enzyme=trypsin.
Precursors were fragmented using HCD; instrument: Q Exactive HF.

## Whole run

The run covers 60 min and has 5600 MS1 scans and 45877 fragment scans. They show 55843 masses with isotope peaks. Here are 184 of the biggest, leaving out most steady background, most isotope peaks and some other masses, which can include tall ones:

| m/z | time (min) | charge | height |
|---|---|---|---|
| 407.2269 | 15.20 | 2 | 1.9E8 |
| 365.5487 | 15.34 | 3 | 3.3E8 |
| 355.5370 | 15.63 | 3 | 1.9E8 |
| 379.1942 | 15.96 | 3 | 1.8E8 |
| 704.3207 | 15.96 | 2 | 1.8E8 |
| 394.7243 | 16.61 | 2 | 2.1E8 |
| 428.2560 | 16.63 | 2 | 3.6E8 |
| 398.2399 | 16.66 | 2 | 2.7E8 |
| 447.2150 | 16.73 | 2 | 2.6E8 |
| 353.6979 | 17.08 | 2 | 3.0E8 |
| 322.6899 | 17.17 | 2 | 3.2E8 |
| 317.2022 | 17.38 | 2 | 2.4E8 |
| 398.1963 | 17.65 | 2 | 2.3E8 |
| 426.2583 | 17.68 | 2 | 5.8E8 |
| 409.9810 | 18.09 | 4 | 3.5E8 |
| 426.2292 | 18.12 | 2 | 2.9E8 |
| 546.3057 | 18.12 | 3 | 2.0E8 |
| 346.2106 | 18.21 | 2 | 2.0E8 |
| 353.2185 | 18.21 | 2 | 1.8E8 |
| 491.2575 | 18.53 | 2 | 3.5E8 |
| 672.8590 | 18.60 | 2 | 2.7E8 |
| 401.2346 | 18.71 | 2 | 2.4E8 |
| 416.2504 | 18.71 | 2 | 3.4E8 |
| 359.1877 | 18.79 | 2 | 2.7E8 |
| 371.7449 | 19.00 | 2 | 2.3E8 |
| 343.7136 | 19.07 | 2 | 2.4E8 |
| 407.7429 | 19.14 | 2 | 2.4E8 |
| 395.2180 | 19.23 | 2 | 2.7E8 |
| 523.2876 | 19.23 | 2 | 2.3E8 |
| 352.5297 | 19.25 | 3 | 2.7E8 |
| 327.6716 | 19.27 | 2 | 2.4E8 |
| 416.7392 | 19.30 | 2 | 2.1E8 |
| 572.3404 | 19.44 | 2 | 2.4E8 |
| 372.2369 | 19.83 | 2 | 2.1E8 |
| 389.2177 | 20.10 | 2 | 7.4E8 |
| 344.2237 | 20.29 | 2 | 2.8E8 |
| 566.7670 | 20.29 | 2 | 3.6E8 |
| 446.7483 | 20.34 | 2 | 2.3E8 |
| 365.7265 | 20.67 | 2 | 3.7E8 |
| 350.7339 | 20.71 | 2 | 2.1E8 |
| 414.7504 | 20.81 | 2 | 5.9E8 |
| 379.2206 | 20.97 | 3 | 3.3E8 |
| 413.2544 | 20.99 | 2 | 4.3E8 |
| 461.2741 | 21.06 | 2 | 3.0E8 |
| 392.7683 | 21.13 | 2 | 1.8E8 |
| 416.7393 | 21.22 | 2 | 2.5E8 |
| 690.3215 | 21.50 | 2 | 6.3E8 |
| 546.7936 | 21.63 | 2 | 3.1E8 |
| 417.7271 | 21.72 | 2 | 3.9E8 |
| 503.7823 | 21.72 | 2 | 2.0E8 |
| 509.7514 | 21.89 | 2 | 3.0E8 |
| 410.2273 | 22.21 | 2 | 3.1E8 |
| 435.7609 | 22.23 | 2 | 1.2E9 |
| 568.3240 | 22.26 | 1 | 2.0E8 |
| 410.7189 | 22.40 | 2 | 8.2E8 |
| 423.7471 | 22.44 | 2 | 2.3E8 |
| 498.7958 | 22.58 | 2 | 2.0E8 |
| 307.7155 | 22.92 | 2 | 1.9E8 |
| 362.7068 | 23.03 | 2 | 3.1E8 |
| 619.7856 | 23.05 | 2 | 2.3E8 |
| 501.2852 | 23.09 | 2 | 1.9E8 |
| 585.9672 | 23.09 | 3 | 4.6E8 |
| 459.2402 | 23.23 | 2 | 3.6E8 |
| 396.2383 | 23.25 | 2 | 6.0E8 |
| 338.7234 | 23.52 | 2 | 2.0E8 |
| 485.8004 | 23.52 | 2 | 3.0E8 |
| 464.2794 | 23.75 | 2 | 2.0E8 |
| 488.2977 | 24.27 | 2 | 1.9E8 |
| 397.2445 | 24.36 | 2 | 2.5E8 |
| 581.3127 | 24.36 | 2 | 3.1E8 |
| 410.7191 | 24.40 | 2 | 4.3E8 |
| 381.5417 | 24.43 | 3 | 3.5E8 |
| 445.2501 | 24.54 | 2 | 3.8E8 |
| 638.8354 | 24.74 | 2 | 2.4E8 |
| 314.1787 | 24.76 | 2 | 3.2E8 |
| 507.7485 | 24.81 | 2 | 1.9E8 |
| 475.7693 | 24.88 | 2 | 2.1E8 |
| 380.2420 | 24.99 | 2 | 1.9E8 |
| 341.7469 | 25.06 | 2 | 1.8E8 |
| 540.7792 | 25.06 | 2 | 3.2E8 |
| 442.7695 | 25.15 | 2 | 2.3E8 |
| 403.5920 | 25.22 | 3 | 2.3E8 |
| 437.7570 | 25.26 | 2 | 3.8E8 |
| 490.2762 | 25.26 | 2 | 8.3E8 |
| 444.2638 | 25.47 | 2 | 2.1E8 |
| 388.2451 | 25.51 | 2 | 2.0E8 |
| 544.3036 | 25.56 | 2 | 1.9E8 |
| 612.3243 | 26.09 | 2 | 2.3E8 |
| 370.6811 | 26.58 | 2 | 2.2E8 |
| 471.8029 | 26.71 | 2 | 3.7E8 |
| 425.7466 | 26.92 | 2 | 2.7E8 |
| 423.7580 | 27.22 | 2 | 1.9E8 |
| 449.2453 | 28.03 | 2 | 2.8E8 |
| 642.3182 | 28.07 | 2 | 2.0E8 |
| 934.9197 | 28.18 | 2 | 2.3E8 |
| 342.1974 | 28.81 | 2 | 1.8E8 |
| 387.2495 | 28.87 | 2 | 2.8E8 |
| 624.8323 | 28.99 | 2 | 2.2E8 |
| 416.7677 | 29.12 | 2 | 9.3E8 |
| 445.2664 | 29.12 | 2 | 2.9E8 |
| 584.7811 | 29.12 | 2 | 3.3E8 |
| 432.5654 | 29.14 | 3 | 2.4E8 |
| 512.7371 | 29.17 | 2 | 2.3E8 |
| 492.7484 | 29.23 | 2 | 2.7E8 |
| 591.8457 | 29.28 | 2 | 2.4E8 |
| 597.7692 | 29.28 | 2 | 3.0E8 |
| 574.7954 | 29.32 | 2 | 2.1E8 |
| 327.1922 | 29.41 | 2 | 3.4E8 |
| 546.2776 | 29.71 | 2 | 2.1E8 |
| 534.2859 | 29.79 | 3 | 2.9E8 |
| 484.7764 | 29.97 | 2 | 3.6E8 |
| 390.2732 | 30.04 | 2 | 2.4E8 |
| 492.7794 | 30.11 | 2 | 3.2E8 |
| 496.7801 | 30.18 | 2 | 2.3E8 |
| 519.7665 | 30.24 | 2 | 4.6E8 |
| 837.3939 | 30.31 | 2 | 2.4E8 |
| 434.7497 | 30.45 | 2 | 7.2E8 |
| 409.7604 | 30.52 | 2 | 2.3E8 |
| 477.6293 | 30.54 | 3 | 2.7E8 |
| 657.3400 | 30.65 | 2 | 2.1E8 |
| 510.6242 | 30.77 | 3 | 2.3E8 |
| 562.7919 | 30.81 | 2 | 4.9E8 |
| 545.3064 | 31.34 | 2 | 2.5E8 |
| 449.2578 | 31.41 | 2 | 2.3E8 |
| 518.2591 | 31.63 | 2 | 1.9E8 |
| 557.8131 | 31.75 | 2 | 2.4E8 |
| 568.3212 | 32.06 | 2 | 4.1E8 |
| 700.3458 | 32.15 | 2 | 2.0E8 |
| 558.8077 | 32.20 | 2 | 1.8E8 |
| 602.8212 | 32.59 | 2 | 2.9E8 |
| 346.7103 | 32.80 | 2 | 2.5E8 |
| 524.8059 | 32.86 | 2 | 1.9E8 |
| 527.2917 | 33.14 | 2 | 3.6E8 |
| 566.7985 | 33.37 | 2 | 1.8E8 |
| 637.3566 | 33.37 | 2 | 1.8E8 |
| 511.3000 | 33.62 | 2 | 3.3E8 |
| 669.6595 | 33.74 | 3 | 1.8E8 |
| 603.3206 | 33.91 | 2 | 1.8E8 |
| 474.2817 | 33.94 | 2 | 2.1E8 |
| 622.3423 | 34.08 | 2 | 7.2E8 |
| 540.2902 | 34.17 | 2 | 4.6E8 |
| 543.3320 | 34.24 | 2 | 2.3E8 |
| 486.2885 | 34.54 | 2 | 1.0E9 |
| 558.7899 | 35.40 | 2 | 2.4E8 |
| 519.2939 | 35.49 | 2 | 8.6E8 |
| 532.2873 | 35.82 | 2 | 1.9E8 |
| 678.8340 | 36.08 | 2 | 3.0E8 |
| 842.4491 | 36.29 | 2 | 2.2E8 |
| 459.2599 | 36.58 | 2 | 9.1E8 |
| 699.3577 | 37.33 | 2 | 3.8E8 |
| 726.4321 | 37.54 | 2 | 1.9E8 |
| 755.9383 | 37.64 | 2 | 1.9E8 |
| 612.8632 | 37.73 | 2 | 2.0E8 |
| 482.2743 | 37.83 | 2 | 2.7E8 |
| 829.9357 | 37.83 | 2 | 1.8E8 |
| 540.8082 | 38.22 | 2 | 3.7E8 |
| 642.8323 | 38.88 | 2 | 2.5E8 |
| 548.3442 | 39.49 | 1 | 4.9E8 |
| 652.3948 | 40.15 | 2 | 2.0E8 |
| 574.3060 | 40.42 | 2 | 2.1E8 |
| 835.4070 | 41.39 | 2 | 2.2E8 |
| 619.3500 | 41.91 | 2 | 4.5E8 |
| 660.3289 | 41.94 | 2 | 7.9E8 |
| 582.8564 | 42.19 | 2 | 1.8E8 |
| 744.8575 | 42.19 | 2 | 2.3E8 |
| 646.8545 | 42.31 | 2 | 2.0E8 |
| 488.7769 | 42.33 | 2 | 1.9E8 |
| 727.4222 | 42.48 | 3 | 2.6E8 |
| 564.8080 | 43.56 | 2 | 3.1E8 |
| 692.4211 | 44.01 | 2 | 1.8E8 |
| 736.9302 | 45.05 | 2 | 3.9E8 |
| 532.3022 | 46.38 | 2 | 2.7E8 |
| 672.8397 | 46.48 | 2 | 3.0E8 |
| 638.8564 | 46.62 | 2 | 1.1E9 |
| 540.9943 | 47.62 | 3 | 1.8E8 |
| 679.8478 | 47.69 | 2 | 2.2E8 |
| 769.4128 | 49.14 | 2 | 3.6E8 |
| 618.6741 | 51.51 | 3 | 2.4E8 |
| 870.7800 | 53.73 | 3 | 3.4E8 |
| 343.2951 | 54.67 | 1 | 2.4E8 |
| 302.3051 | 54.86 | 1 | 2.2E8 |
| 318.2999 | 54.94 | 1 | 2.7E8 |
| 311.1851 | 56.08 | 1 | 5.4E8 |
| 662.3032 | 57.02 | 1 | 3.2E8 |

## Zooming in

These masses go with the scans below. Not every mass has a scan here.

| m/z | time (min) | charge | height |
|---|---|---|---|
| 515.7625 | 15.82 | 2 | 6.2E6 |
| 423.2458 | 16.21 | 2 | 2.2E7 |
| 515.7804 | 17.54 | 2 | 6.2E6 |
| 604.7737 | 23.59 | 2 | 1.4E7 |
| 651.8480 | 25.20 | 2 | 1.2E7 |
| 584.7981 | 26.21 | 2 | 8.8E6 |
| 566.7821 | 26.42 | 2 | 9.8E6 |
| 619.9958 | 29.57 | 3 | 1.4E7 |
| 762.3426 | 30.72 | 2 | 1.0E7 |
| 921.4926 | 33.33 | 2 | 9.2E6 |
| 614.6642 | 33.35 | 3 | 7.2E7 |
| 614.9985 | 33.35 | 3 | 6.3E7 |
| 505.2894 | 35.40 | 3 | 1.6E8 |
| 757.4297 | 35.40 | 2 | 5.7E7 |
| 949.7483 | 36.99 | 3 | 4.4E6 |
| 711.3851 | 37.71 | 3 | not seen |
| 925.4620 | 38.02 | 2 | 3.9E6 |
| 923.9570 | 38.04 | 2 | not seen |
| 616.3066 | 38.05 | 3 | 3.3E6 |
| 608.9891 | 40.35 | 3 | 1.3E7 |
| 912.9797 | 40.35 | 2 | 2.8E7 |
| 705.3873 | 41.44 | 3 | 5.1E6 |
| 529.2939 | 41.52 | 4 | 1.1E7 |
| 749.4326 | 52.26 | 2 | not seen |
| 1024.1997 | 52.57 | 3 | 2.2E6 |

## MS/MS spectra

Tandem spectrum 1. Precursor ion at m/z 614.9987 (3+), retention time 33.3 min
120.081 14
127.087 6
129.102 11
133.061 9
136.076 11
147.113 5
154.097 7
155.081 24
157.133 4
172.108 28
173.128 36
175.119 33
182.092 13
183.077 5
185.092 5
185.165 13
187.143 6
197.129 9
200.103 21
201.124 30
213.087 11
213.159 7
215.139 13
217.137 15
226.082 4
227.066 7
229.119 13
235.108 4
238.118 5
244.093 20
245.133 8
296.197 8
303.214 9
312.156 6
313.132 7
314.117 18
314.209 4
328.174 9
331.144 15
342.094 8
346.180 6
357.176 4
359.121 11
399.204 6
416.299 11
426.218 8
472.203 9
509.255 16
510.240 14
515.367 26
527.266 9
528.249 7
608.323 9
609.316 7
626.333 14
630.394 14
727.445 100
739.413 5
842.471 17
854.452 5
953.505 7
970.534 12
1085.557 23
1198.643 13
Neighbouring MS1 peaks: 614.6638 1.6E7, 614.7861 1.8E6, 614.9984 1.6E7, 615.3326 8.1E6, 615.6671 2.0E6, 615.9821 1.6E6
Fragment matches: 175.119 (y1 +R) | 303.214 (y2 +K) | 416.299 (y3 +L) | 515.367 (y4 +V) | 630.394 (y5 +D) | 727.445 (y6 +P) | 842.471 (y7 +D) | 970.534 (y8 +Q) | 1085.557 (y9 +D) | 1198.643 (y10 +L) | 200.103 (b2 +QA) | 331.144 (b3 +M) | 953.505 (y8-NH3) | 182.092 (b2-H2O) | 183.077 (b2-NH3) | 313.132 (b3-H2O) | 314.117 (b3-NH3) | 426.218 (b4-H2O) | 527.266 (b5-H2O) | 528.249 (b5-NH3) | 626.333 (b6-H2O) | 739.413 (b7-H2O) | 854.452 (b8-H2O) | 172.108 (a2) | 173.128 (internal TV-CO) | 185.092 (internal DP-CO) | 185.165 (internal VL-CO) | 187.143 (internal LT-CO) | 197.129 (internal LT-H2O) | 201.124 (internal TV) | 213.087 (internal DP) | 213.159 (internal VL) | 215.139 (internal LT) | 217.137 (internal ML-CO) | 229.119 (internal LD) | 244.093 (internal DQ) | 245.133 (internal ML) | 296.197 (internal LTV-H2O) | 312.156 (internal PDV) | 314.209 (internal LTV) | 346.180 (internal MLT) | 357.176 (internal LDQ) | 359.121 (internal DQD) | 472.203 (internal LDQD)
Candidate: QAMLTVLDQDPDVLKR with an M+1 precursor
Probability: 0.99
Alternatives: none

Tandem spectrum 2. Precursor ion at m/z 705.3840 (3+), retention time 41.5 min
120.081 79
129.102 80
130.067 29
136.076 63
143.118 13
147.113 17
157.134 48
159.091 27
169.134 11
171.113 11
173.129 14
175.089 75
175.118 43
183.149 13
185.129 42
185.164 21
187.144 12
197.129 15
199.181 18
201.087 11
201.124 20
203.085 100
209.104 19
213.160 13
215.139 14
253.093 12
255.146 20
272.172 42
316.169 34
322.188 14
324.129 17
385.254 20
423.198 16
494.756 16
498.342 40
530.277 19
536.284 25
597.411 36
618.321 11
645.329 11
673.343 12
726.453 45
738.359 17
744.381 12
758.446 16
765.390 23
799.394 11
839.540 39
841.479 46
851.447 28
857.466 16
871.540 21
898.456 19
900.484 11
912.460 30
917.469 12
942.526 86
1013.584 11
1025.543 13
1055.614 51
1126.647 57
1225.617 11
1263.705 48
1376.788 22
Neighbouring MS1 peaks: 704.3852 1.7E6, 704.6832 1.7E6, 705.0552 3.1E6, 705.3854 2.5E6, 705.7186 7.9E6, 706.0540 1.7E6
Fragment matches: 175.118 (y1 +R) | 272.172 (y2 +P) | 385.254 (y3 +I) | 498.342 (y4 +I) | 597.411 (y5 +V) | 726.453 (y6 +E) | 841.479 (y7 +D) | 942.526 (y8 +T) | 1055.614 (y9 +L) | 1126.647 (y10 +A) | 1263.705 (y11 +H) | 1376.788 (y12 +L) | 203.085 (b2 +MA) | 316.169 (b3 +I) | 738.359 (b7) | 851.447 (b8 +L) | 494.756 (b9++ +H) | 530.277 (b10++ +A) | 255.146 (y2-NH3) | 175.089 (a2) | 157.134 (internal AI-CO) | 185.129 (internal AI) | 185.164 (internal IV-CO) | 187.144 (internal LT-CO) | 197.129 (internal LT-H2O) | 209.104 (internal HA) | 213.160 (internal IV) | 215.139 (internal LT) | 253.093 (internal DH) | 322.188 (internal HAL) | 324.129 (internal DHA) | 423.198 (internal VDHA)
Candidate: MAIVDHALHALTDEVIIPR
Probability: 0.99
Alternatives: none

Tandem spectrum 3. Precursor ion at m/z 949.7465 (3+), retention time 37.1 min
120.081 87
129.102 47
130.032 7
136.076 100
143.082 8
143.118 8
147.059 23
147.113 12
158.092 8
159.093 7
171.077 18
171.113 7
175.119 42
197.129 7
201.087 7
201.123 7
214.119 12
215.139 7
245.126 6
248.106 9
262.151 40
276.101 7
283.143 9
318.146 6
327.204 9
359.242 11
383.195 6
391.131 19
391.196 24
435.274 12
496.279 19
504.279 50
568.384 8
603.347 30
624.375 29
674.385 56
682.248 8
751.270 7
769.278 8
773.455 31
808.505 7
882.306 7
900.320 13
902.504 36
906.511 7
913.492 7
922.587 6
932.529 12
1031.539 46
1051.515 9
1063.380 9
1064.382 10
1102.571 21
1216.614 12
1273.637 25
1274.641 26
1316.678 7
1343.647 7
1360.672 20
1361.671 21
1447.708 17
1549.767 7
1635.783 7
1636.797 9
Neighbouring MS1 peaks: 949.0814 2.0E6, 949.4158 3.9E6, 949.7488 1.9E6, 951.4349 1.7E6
Fragment matches: 175.119 (y1 +R) | 262.151 (y2 +S) | 391.196 (y3 +E) | 504.279 (y4 +L) | 603.347 (y5 +V) | 674.385 (y6 +A) | 773.455 (y7 +V) | 902.504 (y8 +E) | 1031.539 (y9 +E) | 1102.571 (y10 +A) | 1216.614 (y11 +N) | 1273.637 (y12 +G) | 1360.672 (y13 +S) | 1447.708 (y14 +S) | 1635.783 (y16 +ST) | 158.092 (y1-NH3) | 245.126 (y2-NH3) | 1343.647 (y13-NH3) | 143.118 (internal VA-CO) | 171.113 (internal VA) | 201.087 (internal AE) | 120.081 (imm F) | 136.076 (imm Y) | 1274.641 (y12 13C) | 1361.671 (y13 13C) | 1636.797 (y16 13C)
Candidate: C(+57.02)TDAGYSM(+15.99)YFSTSSGNAEEVAVLESR
Probability: 0.90
Alternatives: none

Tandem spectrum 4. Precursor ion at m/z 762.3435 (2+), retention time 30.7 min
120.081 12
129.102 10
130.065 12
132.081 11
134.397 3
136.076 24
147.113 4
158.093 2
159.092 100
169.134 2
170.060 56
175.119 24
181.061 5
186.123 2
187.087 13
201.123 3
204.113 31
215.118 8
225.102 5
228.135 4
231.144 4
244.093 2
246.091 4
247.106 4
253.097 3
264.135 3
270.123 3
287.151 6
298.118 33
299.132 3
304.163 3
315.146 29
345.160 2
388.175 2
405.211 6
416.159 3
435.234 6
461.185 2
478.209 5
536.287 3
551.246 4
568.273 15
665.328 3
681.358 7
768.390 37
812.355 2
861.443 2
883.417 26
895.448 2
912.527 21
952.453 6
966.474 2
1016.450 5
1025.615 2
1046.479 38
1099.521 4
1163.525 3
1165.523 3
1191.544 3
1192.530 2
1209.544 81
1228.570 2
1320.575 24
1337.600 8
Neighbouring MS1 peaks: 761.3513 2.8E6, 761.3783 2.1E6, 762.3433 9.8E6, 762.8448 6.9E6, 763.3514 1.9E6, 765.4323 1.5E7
Fragment matches: 175.119 (y1 +R) | 304.163 (y2 +E) | 405.211 (y3 +T) | 568.273 (y4 +Y) | 681.358 (y5 +I) | 768.390 (y6 +S) | 883.417 (y7 +D) | 1046.479 (y8 +Y) | 1209.544 (y9 +Y) | 1337.600 (y10 +Q) | 315.146 (b2 +WQ) | 478.209 (b3 +Y) | 158.093 (y1-NH3) | 551.246 (y4-NH3) | 1320.575 (y10-NH3) | 298.118 (b2-NH3) | 461.185 (b3-NH3) | 287.151 (a2) | 201.123 (internal SI) | 136.076 (imm Y) | 159.092 (imm W)
Candidate: WQYYDSIYTER
Probability: 0.99
Alternatives: none

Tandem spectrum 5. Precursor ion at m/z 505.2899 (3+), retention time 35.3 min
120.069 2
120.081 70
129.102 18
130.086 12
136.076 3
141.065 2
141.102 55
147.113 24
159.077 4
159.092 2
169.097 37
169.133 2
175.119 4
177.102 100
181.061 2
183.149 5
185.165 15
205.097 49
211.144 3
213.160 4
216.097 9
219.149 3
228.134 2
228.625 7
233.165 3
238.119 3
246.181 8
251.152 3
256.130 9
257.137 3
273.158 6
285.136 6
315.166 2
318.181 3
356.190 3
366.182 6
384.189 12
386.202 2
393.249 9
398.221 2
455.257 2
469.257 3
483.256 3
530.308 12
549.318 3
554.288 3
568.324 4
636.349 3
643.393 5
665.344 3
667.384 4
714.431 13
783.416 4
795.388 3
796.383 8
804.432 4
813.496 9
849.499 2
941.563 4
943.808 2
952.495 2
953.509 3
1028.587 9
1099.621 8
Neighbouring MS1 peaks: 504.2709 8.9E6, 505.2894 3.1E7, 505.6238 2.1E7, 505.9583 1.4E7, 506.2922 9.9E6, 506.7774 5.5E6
Fragment matches: 147.113 (y1 +K) | 246.181 (y2 +V) | 393.249 (y3 +F) | 530.308 (y4 +H) | 643.393 (y5 +L) | 714.431 (y6 +A) | 813.496 (y7 +V) | 941.563 (y8 +Q) | 1028.587 (y9 +S) | 1099.621 (y10 +A) | 205.097 (b2 +GF) | 318.181 (b3 +I) | 129.102 (y1-H2O) | 130.086 (y1-NH3) | 177.102 (a2) | 141.065 (internal AS-H2O) | 141.102 (internal PA-CO) | 159.077 (internal AS) | 169.097 (internal PA) | 183.149 (internal IP-CO) | 211.144 (internal IP) | 216.097 (internal SQ) | 228.134 (internal QV) | 238.119 (internal PAS-H2O) | 251.152 (internal LH) | 256.130 (internal PAS) | 257.137 (internal HF-CO) | 285.136 (internal HF) | 315.166 (internal SQV) | 384.189 (internal PASQ) | 386.202 (internal ASQV) | 398.221 (internal LHF) | 469.257 (internal ALHF) | 483.256 (internal PASQV) | 120.081 (imm F)
Candidate: GFIPASQVALHFVK
Probability: 0.99
Alternatives: none

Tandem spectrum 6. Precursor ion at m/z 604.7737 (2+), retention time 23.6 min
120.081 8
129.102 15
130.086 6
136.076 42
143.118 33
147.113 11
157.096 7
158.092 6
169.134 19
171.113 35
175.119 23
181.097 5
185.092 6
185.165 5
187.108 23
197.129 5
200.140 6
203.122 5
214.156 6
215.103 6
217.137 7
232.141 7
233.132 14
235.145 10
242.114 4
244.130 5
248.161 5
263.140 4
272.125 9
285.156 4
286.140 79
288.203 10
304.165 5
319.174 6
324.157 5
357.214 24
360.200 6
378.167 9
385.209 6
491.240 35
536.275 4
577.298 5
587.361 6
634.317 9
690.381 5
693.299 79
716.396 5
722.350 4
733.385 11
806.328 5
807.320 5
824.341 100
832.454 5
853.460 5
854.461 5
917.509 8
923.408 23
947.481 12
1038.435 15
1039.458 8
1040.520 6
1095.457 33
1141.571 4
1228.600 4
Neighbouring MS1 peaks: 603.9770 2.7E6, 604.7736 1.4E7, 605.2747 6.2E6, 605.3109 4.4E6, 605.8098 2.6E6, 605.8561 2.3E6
Fragment matches: 175.119 (y1 +R) | 232.141 (y2 +G) | 360.200 (y3 +Q) | 491.240 (y4 +M) | 693.299 (y6 +SD) | 824.341 (y7 +M) | 923.408 (y8 +V) | 1038.435 (y9 +D) | 1095.457 (y10 +G) | 171.113 (b2 +LG) | 286.140 (b3 +D) | 385.209 (b4 +V) | 158.092 (y1-NH3) | 806.328 (y7-H2O) | 807.320 (y7-NH3) | 143.118 (a2) | 357.214 (a4) | 187.108 (internal DV-CO) | 215.103 (internal DV) | 272.125 (internal GDV)
Candidate: LGDVMSDMQGR
Probability: 0.99
Alternatives: none

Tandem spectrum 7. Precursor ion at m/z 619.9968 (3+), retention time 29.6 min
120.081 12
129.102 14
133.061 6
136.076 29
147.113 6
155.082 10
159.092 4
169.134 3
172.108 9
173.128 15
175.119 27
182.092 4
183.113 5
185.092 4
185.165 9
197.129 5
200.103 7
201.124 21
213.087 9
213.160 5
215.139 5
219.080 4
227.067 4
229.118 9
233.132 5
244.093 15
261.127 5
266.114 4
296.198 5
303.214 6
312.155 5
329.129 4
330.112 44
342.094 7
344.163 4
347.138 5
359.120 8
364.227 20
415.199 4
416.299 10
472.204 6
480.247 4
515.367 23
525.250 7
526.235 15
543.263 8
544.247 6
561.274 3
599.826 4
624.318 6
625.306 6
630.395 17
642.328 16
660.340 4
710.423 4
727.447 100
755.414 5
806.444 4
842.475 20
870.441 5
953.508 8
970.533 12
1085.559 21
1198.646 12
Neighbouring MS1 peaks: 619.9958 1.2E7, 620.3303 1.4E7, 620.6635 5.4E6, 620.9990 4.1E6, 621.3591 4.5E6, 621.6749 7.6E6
Fragment matches: 175.119 (y1 +R) | 303.214 (y2 +K) | 416.299 (y3 +L) | 515.367 (y4 +V) | 630.395 (y5 +D) | 727.447 (y6 +P) | 364.227 (y6++) | 842.475 (y7 +D) | 970.533 (y8 +Q) | 1085.559 (y9 +D) | 1198.646 (y10 +L) | 599.826 (y10++) | 200.103 (b2 +QA) | 347.138 (b3 +M(+15.99)) | 561.274 (b5 +LT) | 660.340 (b6 +V) | 710.423 (y6-NH3) | 953.508 (y8-NH3) | 182.092 (b2-H2O) | 329.129 (b3-H2O) | 330.112 (b3-NH3) | 543.263 (b5-H2O) | 544.247 (b5-NH3) | 642.328 (b6-H2O) | 755.414 (b7-H2O) | 870.441 (b8-H2O) | 172.108 (a2) | 173.128 (internal TV-CO) | 183.113 (internal TV-H2O) | 185.092 (internal DP-CO) | 185.165 (internal VL-CO) | 197.129 (internal LT-H2O) | 201.124 (internal TV) | 213.087 (internal DP) | 213.160 (internal VL) | 215.139 (internal LT) | 219.080 (internal AM(+15.99)) | 229.118 (internal LD) | 233.132 (internal M(+15.99)L-CO) | 244.093 (internal DQ) | 261.127 (internal M(+15.99)L) | 312.155 (internal PDV) | 359.120 (internal DQD) | 472.204 (internal LDQD)
Candidate: QAM(+15.99)LTVLDQDPDVLKR
Probability: 0.99
Alternatives: none

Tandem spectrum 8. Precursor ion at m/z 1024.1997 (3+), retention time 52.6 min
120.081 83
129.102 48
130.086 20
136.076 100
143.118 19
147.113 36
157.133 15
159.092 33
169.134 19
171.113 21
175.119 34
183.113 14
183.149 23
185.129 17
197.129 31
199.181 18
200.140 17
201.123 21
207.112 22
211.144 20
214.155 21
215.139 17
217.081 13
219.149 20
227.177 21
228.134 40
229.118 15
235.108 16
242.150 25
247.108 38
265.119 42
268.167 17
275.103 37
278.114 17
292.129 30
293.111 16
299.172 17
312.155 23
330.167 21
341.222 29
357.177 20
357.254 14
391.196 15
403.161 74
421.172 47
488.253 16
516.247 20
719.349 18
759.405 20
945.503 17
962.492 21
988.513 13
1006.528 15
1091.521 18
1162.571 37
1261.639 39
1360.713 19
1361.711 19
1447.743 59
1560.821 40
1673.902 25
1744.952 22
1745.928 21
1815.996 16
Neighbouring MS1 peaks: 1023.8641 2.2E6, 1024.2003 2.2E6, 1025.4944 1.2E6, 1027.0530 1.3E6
Fragment matches: nothing assigned
Candidate: unassigned

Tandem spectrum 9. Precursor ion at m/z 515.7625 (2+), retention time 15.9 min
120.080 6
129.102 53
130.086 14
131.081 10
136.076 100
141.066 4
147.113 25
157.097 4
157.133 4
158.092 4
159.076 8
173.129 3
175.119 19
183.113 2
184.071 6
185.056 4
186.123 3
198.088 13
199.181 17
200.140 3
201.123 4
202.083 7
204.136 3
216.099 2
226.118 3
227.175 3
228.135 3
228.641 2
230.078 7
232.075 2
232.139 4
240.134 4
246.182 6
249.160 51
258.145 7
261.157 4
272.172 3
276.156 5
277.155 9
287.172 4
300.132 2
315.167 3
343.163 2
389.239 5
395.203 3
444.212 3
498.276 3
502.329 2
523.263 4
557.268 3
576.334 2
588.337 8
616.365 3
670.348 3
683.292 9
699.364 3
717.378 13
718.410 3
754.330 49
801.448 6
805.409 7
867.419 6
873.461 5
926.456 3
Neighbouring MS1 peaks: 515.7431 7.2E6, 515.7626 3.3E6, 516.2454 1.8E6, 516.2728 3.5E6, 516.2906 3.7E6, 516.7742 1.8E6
Fragment matches: 147.113 (y1 +K) | 276.156 (y2 +E) | 389.239 (y3 +I) | 502.329 (y4 +L) | 616.365 (y5 +N) | 801.448 (y7 +GQ) | 230.078 (b2 +ND) | 129.102 (y1-H2O) | 130.086 (y1-NH3) | 258.145 (y2-H2O) | 202.083 (a2)
Candidate: NDGQNLIEK
Probability: 0.90
Alternatives: none

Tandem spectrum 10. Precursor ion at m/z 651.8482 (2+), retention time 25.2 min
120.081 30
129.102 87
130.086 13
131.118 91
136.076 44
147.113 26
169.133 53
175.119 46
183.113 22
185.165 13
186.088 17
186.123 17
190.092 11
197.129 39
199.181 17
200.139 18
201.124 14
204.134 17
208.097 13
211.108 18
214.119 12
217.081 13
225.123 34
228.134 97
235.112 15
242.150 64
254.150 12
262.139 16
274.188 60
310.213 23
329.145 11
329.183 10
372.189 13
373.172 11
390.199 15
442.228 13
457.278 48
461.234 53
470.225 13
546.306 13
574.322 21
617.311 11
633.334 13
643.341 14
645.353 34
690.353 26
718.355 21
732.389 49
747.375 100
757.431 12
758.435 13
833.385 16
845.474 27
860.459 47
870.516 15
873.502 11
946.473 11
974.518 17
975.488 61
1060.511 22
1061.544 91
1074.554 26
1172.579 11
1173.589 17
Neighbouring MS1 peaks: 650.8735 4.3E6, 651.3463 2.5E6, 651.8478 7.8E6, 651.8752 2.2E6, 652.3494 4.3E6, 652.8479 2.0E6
Fragment matches: 175.119 (y1 +R) | 274.188 (y2 +V) | 617.311 (y5 +PMD) | 718.355 (y6 +T) | 833.385 (y7 +D) | 946.473 (y8 +L) | 1060.511 (y9 +N) | 1173.589 (y10 +L) | 372.189 (y3-NH3)
Candidate: KLNLDTPMDVR with an M+1 precursor
Probability: 0.90
Alternatives: none

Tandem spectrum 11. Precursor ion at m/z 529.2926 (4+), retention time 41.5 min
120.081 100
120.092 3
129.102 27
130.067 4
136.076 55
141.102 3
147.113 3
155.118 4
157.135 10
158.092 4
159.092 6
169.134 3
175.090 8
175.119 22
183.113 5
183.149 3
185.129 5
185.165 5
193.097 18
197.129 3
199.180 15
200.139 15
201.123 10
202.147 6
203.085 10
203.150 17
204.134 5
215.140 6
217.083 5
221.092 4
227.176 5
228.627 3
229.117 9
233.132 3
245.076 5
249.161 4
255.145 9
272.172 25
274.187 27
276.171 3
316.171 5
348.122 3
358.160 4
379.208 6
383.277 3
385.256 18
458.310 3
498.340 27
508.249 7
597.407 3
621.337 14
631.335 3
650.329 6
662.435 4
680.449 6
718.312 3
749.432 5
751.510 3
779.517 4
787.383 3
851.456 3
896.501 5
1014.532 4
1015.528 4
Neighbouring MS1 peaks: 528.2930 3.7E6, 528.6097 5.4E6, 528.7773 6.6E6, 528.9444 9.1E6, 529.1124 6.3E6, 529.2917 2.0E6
Same neutral mass as scan 2, in a different charge state and at about the same time. Recurring here: scan 2's b2, b3, y1, y2, y3, y4 and y5.
Fragment matches: 175.119 (y1 +R) | 272.172 (y2 +P) | 385.256 (y3 +I) | 498.340 (y4 +I) | 597.407 (y5 +V) | 203.085 (b2 +MA) | 316.171 (b3 +I) | 158.092 (y1-NH3) | 255.145 (y2-NH3) | 175.090 (a2)
Candidate: MAIVDHALHALTDEVIIPR
Probability: 0.90
Alternatives: none

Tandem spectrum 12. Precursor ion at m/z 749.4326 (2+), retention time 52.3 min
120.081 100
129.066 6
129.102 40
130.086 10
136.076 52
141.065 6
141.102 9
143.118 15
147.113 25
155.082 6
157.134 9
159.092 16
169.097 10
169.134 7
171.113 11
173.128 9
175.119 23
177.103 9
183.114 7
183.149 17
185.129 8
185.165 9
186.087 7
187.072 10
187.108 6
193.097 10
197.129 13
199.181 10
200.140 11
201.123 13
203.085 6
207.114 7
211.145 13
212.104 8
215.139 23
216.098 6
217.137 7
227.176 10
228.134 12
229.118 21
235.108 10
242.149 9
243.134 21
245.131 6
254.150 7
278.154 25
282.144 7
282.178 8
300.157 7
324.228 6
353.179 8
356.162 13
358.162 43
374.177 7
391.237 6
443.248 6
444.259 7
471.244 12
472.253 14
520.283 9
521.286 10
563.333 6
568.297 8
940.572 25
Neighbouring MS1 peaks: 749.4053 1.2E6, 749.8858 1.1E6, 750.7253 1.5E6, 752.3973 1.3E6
Fragment matches: 147.113 (y1 +K) | 940.572 (y8) | 243.134 (b2 +EL) | 374.177 (b3 +M) | 129.102 (y1-H2O) | 130.086 (y1-NH3) | 356.162 (b3-H2O) | 215.139 (a2)
Candidate: ELMALPILEDLLK
Probability: 0.55
Alternatives: something else, probability 0.45

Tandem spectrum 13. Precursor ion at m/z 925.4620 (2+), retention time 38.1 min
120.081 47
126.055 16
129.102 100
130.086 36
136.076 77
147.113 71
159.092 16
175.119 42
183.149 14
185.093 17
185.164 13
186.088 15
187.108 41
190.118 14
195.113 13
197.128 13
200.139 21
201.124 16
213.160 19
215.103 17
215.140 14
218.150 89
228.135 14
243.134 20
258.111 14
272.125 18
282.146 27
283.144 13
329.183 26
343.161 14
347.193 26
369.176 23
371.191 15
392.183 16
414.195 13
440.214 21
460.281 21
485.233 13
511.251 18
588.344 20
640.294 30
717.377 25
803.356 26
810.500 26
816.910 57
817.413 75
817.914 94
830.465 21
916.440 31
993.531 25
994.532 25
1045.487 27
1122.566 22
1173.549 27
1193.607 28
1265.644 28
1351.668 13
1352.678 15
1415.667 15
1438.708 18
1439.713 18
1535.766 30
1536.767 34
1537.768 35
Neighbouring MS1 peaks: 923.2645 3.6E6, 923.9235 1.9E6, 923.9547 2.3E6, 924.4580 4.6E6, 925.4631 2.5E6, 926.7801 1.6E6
Fragment matches: 147.113 (y1 +K) | 218.150 (y2 +A) | 347.193 (y3 +E) | 460.281 (y4 +L) | 588.344 (y5 +Q) | 717.377 (y6 +E) | 830.465 (y7 +L) | 993.531 (y8 +Y) | 1122.566 (y9 +E) | 1193.607 (y10 +A) | 1351.668 (y12 +SA) | 1438.708 (y13 +S) | 1535.766 (y14 +P) | 816.910 (y15++ +P) | 215.103 (b2 +DV) | 129.102 (y1-H2O) | 130.086 (y1-NH3) | 200.139 (y2-H2O) | 201.124 (y2-NH3) | 329.183 (y3-H2O) | 187.108 (a2) | 272.125 (internal PSS) | 282.146 (internal PPS) | 343.161 (internal PSSA) | 369.176 (internal PPSS) | 371.191 (internal LEQ) | 440.214 (internal PPSSA) | 511.251 (internal PPSSAA) | 136.076 (imm Y) | 817.413 (y15++ 13C) | 817.914 (y15++ 13C2) | 994.532 (y8 13C) | 1352.678 (y12 13C) | 1439.713 (y13 13C) | 1536.767 (y14 13C) | 1537.768 (y14 13C2)
Candidate: DVPPSSAAEYLEQLEAK with an M+3 precursor
Probability: 0.99
Alternatives: none

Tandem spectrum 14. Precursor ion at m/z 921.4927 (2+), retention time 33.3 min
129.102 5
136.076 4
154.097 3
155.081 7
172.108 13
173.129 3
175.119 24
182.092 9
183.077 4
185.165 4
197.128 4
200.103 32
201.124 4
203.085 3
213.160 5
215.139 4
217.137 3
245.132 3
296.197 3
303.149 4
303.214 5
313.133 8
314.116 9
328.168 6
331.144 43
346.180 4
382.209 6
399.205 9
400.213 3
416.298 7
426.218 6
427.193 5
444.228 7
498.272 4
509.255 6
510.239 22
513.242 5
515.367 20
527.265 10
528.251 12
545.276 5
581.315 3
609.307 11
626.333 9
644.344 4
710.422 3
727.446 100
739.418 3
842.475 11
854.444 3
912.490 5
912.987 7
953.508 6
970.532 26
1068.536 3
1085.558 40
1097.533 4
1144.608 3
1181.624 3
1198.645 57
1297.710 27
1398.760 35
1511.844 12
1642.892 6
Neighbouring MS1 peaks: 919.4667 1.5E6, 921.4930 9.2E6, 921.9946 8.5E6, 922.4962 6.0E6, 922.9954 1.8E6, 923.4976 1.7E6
Relative to scan 7, the neutral mass is about 16.00 Da lighter. Recurring here: that scan's y2, y3, y4, y6, y7, y8, y9 and y10. Shifted by that mass: that scan's b3 to 331.144, b5 to 545.276, b6 to 644.344.
Fragment matches: 175.119 (y1 +R) | 303.214 (y2 +K) | 416.298 (y3 +L) | 515.367 (y4 +V) | 727.446 (y6 +PD) | 842.475 (y7 +D) | 970.532 (y8 +Q) | 1085.558 (y9 +D) | 1198.645 (y10 +L) | 1297.710 (y11 +V) | 1398.760 (y12 +T) | 1511.844 (y13 +L) | 1642.892 (y14 +M) | 200.103 (b2 +QA) | 331.144 (b3 +M) | 444.228 (b4 +L) | 545.276 (b5 +T) | 644.344 (b6 +V) | 710.422 (y6-NH3) | 953.508 (y8-NH3) | 1068.536 (y9-NH3) | 1181.624 (y10-NH3) | 182.092 (b2-H2O) | 183.077 (b2-NH3) | 313.133 (b3-H2O) | 314.116 (b3-NH3) | 426.218 (b4-H2O) | 527.265 (b5-H2O) | 528.251 (b5-NH3) | 626.333 (b6-H2O) | 739.418 (b7-H2O) | 854.444 (b8-H2O) | 1097.533 (b10-H2O) | 172.108 (a2) | 303.149 (a3) | 912.490 (precursor-H2O++) | 912.987 (precursor-NH3++) | 173.129 (internal TV-CO) | 185.165 (internal VL-CO) | 197.128 (internal LT-H2O) | 201.124 (internal TV) | 203.085 (internal AM) | 213.160 (internal VL) | 215.139 (internal LT) | 217.137 (internal ML-CO) | 245.132 (internal ML) | 328.168 (internal MLT-H2O) | 346.180 (internal MLT)
Candidate: QAMLTVLDQDPDVLKR
Probability: 0.99
Alternatives: none

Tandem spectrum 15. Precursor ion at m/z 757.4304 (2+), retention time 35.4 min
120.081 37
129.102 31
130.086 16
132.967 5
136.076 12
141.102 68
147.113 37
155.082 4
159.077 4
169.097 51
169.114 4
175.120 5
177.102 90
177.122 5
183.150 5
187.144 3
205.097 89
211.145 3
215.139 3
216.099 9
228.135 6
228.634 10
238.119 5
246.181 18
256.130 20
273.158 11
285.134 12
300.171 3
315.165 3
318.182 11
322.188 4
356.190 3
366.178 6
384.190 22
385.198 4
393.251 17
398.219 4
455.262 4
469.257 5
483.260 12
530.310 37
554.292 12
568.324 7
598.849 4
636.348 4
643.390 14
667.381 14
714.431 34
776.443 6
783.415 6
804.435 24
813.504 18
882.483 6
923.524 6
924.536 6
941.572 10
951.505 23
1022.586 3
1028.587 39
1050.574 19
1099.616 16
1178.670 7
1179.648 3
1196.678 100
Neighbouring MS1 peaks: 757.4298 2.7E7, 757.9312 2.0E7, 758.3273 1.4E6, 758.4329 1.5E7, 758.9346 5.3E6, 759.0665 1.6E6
The same neutral mass as scan 5, at another charge and at about the same time. Shared peaks include that scan's y2, y3, y4, y5, y6, y7, y9 and y10.
Fragment matches: 147.113 (y1 +K) | 246.181 (y2 +V) | 393.251 (y3 +F) | 530.310 (y4 +H) | 643.390 (y5 +L) | 714.431 (y6 +A) | 813.504 (y7 +V) | 1028.587 (y9 +SQ) | 1099.616 (y10 +A) | 1196.678 (y11 +P) | 598.849 (y11++) | 205.097 (b2 +GF) | 318.182 (b3 +I) | 129.102 (y1-H2O) | 130.086 (y1-NH3) | 924.536 (y8-NH3) | 1178.670 (y11-H2O) | 1179.648 (y11-NH3) | 300.171 (b3-H2O) | 783.415 (b8-NH3) | 177.102 (a2) | 141.102 (internal PA-CO) | 159.077 (internal AS) | 169.097 (internal PA) | 183.150 (internal IP-CO) | 211.145 (internal IP) | 216.099 (internal SQ) | 228.135 (internal QV) | 238.119 (internal PAS-H2O) | 256.130 (internal PAS) | 285.134 (internal HF) | 315.165 (internal SQV) | 322.188 (internal ALH) | 384.190 (internal PASQ) | 398.219 (internal LHF) | 469.257 (internal ALHF) | 483.260 (internal PASQV) | 554.292 (internal PASQVA) | 120.081 (imm F)
Candidate: GFIPASQVALHFVK
Probability: 0.99
Alternatives: none

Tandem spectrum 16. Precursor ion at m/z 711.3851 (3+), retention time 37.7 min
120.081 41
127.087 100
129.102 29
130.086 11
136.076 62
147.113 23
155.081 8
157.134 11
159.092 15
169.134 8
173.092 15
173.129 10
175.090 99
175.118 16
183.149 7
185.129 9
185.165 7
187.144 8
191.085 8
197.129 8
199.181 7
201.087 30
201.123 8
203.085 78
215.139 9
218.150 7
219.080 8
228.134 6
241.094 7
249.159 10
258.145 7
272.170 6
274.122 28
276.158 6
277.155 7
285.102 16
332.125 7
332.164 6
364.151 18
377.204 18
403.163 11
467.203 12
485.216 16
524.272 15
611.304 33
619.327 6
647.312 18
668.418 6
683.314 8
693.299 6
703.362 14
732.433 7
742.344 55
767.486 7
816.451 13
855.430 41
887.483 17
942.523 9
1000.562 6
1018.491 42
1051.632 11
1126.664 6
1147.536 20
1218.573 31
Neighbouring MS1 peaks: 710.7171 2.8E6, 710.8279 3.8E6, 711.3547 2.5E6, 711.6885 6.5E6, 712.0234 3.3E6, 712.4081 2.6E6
Fragment matches: 175.118 (y1 +R) | 272.170 (y2 +P) | 942.523 (y8) | 1126.664 (y10 +AL) | 219.080 (b2 +M(+15.99)A) | 332.164 (b3 +I) | 683.314 (b6 +VDH) | 155.081 (b2-CH4SO) | 191.085 (a2)
Candidate: M(+15.99)AIVDHALHALTDEVIIPR with an M+2 precursor
Probability: 0.35
Alternatives: something else, probability 0.65

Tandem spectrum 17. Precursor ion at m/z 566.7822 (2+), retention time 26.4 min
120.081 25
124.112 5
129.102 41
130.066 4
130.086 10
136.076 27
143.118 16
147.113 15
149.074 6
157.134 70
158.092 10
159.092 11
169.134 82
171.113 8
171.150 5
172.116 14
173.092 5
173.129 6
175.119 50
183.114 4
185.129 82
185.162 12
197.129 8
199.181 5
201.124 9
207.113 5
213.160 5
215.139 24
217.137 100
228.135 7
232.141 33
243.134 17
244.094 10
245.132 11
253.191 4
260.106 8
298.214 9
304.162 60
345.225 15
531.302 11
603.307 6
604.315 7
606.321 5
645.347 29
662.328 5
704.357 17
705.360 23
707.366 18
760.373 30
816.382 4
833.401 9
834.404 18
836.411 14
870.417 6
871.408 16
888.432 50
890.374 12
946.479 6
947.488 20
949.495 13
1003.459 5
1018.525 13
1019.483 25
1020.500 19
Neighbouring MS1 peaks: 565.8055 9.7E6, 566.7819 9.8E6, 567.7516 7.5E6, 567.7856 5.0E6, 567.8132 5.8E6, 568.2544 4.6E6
Fragment matches: 175.119 (y1 +R) | 232.141 (y2 +G) | 345.225 (y3 +I) | 531.302 (y4 +W) | 645.347 (y5 +N) | 760.373 (y6 +D) | 888.432 (y7 +Q) | 245.132 (b2 +IM) | 158.092 (y1-NH3) | 870.417 (y7-H2O) | 871.408 (y7-NH3) | 217.137 (a2) | 159.092 (imm W)
Candidate: IMQDNWIGR
Probability: 0.99
Alternatives: none
Likely co-fragmented peptide: IALETAIDER (2+), giving 185.129 (b2) | 298.214 (b3) | 304.162 (y2) | 603.307 (y5) | 704.357 (y6) | 833.401 (y7) | 946.479 (y8)

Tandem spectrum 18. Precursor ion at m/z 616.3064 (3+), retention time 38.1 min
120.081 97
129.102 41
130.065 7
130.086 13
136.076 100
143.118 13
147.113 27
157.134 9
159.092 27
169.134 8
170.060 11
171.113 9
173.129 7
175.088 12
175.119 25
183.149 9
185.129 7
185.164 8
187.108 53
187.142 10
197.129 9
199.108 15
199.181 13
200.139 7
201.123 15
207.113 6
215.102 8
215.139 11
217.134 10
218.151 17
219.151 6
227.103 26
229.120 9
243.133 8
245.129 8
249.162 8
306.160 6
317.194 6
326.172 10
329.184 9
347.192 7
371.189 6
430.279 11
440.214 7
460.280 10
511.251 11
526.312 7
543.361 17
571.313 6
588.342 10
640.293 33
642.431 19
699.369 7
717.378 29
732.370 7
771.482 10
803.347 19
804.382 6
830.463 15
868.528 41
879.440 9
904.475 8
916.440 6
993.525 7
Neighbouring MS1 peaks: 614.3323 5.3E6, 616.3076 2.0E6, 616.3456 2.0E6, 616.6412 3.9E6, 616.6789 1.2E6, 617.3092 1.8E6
Fragment matches: 147.113 (y1 +K) | 218.151 (y2 +A) | 347.192 (y3 +E) | 460.280 (y4 +L) | 588.342 (y5 +Q) | 717.378 (y6 +E) | 830.463 (y7 +L) | 993.525 (y8 +Y) | 215.102 (b2 +DV) | 129.102 (y1-H2O) | 130.086 (y1-NH3) | 200.139 (y2-H2O) | 201.123 (y2-NH3) | 329.184 (y3-H2O) | 571.313 (y5-NH3) | 699.369 (y6-H2O) | 187.108 (a2) | 440.214 (internal PPSSA) | 511.251 (internal PPSSAA) | 136.076 (imm Y)
Candidate: DVPPSSAAEYLEQLEAK
Probability: 0.99
Alternatives: none

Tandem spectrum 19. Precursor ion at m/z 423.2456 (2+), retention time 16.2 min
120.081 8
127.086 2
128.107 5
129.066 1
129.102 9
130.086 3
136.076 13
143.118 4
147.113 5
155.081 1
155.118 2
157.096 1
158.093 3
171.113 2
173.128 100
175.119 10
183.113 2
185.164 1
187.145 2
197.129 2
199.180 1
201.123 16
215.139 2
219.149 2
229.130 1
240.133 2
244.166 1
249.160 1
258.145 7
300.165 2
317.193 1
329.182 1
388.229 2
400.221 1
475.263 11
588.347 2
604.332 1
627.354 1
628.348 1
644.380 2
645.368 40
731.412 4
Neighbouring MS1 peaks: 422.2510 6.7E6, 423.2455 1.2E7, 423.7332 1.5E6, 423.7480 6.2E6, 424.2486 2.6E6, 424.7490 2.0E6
Fragment matches: 175.119 (y1 +R) | 317.193 (y3 +AA) | 388.229 (y4 +A) | 475.263 (y5 +S) | 588.347 (y6 +L) | 645.368 (y7 +G) | 201.123 (b2 +TV) | 258.145 (b3 +G) | 158.093 (y1-NH3) | 229.130 (y2-NH3) | 300.165 (y3-NH3) | 627.354 (y7-H2O) | 183.113 (b2-H2O) | 240.133 (b3-H2O) | 173.128 (a2) | 129.102 (internal VG-CO) | 143.118 (internal GL-CO) | 157.096 (internal VG) | 171.113 (internal GL) | 329.182 (internal GLSA)
Candidate: TVGLSAAAR
Probability: 0.99
Alternatives: none

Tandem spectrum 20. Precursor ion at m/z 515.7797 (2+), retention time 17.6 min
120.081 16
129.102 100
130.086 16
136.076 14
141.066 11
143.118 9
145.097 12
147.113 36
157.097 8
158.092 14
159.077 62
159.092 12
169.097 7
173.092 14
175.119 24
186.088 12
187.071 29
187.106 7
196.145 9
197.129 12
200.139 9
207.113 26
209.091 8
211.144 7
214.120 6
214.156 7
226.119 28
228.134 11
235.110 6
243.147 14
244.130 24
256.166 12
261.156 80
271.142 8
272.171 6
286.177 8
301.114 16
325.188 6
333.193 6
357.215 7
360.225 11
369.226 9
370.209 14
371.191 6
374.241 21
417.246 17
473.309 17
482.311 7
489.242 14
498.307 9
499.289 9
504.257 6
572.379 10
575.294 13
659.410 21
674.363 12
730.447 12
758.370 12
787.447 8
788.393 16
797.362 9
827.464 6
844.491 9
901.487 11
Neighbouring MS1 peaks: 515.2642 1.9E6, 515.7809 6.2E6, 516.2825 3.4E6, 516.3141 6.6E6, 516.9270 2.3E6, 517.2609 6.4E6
Fragment matches: 147.113 (y1 +K) | 261.156 (y2 +N) | 374.241 (y3 +L) | 473.309 (y4 +V) | 572.379 (y5 +V) | 659.410 (y6 +S) | 730.447 (y7 +A) | 844.491 (y8 +N) | 187.071 (b2 +DA) | 301.114 (b3 +N) | 129.102 (y1-H2O) | 130.086 (y1-NH3) | 243.147 (y2-H2O) | 244.130 (y2-NH3) | 357.215 (y3-NH3) | 827.464 (y8-NH3) | 159.077 (a2) | 286.177 (internal SVV)
Candidate: DANASVVLNK
Probability: 0.99
Alternatives: none

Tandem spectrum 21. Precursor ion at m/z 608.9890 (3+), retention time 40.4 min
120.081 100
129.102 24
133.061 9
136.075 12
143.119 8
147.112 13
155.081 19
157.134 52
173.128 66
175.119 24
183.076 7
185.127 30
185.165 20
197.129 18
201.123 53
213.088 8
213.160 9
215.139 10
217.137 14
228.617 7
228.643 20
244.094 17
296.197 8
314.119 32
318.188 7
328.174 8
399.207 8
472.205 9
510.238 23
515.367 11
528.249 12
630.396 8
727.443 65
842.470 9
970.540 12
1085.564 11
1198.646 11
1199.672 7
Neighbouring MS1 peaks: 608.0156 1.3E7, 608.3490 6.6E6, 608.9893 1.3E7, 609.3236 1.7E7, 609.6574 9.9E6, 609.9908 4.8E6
Against scan 14, this peptide measures about 17.03 Da lighter. The peaks in common include scan 14's y1, y4, y6, y7, y8, y9 and y10. Shifted by that mass: that scan's b2 to 183.076, b3 to 314.119, b5 to 528.249.
Fragment matches: 175.119 (y1 +R) | 515.367 (y4 +VLK) | 630.396 (y5 +D) | 727.443 (y6 +P) | 842.470 (y7 +D) | 970.540 (y8 +Q) | 1085.564 (y9 +D) | 1198.646 (y10 +L) | 183.076 (b2 +(-17.03)-QA) | 314.119 (b3 +M) | 528.249 (b5 +LT) | 510.238 (b5-H2O) | 155.081 (a2) | 472.205 (internal LDQD)
Candidate: (-17.03)-QAMLTVLDQDPDVLKR
Probability: 0.99
Alternatives: none

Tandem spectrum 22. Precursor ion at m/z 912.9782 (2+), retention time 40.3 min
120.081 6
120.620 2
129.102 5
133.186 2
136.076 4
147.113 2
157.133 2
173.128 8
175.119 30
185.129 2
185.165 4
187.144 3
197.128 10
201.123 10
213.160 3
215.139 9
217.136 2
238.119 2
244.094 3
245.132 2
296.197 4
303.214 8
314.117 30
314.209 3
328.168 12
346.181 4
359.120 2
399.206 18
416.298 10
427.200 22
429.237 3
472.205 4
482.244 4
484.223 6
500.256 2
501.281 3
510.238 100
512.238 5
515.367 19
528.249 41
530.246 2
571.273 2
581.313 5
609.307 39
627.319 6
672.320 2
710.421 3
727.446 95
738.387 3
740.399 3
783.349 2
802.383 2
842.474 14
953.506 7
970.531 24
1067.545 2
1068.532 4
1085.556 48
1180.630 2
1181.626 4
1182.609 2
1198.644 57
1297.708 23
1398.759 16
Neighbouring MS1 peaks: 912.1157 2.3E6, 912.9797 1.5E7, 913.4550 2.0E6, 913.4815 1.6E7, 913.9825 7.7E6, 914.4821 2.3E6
Same neutral mass as scan 21, in a different charge state and at about the same time. The peaks in common include that scan's b5, y1, y4, y6, y7, y8, y9 and y10.
Fragment matches: 175.119 (y1 +R) | 303.214 (y2 +K) | 416.298 (y3 +L) | 515.367 (y4 +V) | 727.446 (y6 +PD) | 842.474 (y7 +D) | 970.531 (y8 +Q) | 1085.556 (y9 +D) | 1198.644 (y10 +L) | 1297.708 (y11 +V) | 1398.759 (y12 +T) | 314.117 (b3 +(-17.03)-QAM) | 427.200 (b4 +L) | 528.249 (b5 +T) | 627.319 (b6 +V) | 740.399 (b7 +L) | 710.421 (y6-NH3) | 953.506 (y8-NH3) | 1067.545 (y9-H2O) | 1068.532 (y9-NH3) | 1180.630 (y10-H2O) | 1181.626 (y10-NH3) | 510.238 (b5-H2O) | 609.307 (b6-H2O) | 399.206 (a4) | 500.256 (a5) | 173.128 (internal TV-CO) | 185.165 (internal VL-CO) | 187.144 (internal LT-CO) | 197.128 (internal LT-H2O) | 201.123 (internal TV) | 213.160 (internal VL) | 215.139 (internal LT) | 217.136 (internal ML-CO) | 244.094 (internal DQ) | 245.132 (internal ML) | 296.197 (internal LTV-H2O) | 314.209 (internal LTV) | 328.168 (internal MLT-H2O) | 346.181 (internal MLT) | 359.120 (internal DQD) | 429.237 (internal TVLD) | 472.205 (internal LDQD)
Candidate: (-17.03)-QAMLTVLDQDPDVLKR
Probability: 0.99
Alternatives: none

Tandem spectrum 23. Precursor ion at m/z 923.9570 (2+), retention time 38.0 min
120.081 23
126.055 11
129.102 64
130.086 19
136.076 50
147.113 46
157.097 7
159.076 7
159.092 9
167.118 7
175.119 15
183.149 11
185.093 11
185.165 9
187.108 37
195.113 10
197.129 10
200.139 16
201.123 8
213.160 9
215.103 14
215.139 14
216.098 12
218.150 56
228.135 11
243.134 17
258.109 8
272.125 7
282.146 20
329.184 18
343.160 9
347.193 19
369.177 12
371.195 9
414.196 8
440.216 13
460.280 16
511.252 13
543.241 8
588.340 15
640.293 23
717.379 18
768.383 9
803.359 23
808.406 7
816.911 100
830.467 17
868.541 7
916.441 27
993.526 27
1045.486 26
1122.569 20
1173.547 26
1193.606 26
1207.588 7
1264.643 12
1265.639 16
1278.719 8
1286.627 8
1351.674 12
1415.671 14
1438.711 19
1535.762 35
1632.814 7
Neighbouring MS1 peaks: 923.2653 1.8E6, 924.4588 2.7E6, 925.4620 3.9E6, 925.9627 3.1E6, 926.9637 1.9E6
The same neutral mass as scan 18, at another charge and at about the same time. The peaks in common include scan 18's y1, y2, y3, y4, y5, y6, y7 and y8.
Fragment matches: 147.113 (y1 +K) | 218.150 (y2 +A) | 347.193 (y3 +E) | 460.280 (y4 +L) | 588.340 (y5 +Q) | 717.379 (y6 +E) | 830.467 (y7 +L) | 993.526 (y8 +Y) | 1122.569 (y9 +E) | 1193.606 (y10 +A) | 1264.643 (y11 +A) | 1351.674 (y12 +S) | 1438.711 (y13 +S) | 1535.762 (y14 +P) | 768.383 (y14++) | 1632.814 (y15 +P) | 816.911 (y15++) | 215.103 (b2 +DV) | 129.102 (y1-H2O) | 130.086 (y1-NH3) | 200.139 (y2-H2O) | 201.123 (y2-NH3) | 329.184 (y3-H2O) | 187.108 (a2) | 157.097 (internal PS-CO) | 159.076 (internal SA) | 167.118 (internal PP-CO) | 185.093 (internal PS) | 195.113 (internal PP) | 197.129 (internal VP) | 215.139 (internal LE-CO) | 243.134 (internal LE) | 258.109 (internal EQ) | 272.125 (internal PSS) | 282.146 (internal PPS) | 343.160 (internal PSSA) | 369.177 (internal PPSS) | 371.195 (internal LEQ) | 414.196 (internal PSSAA) | 440.216 (internal PPSSA) | 511.252 (internal PPSSAA) | 543.241 (internal PSSAAE) | 136.076 (imm Y) | 1265.639 (y11 13C)
Candidate: DVPPSSAAEYLEQLEAK
Probability: 0.99
Alternatives: none

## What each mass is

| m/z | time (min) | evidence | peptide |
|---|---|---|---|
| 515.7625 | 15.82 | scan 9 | NDGQNLIEK |
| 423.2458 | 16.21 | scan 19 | TVGLSAAAR |
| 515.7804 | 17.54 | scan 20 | DANASVVLNK |
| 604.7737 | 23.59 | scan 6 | LGDVMSDMQGR |
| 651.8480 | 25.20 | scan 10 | KLNLDTPMDVR with an M+1 precursor |
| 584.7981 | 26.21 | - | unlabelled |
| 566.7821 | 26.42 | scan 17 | IMQDNWIGR |
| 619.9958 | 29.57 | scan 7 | QAM(+15.99)LTVLDQDPDVLKR |
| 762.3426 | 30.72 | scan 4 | WQYYDSIYTER |
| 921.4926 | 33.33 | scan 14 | QAMLTVLDQDPDVLKR |
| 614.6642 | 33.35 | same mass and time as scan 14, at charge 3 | QAMLTVLDQDPDVLKR |
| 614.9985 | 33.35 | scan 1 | QAMLTVLDQDPDVLKR with an M+1 precursor |
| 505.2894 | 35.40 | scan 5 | GFIPASQVALHFVK |
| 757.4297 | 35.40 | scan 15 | GFIPASQVALHFVK |
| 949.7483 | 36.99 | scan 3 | C(+57.02)TDAGYSM(+15.99)YFSTSSGNAEEVAVLESR |
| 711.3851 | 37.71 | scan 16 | M(+15.99)AIVDHALHALTDEVIIPR with an M+2 precursor (only a guess) |
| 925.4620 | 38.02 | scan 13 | DVPPSSAAEYLEQLEAK with an M+3 precursor |
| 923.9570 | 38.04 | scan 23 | DVPPSSAAEYLEQLEAK |
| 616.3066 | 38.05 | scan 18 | DVPPSSAAEYLEQLEAK |
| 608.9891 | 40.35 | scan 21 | (-17.03)-QAMLTVLDQDPDVLKR |
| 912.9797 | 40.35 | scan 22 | (-17.03)-QAMLTVLDQDPDVLKR |
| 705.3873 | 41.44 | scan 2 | MAIVDHALHALTDEVIIPR |
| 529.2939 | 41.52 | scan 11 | MAIVDHALHALTDEVIIPR |
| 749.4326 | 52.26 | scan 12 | ELMALPILEDLLK (uncertain) |
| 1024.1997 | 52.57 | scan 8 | unlabelled |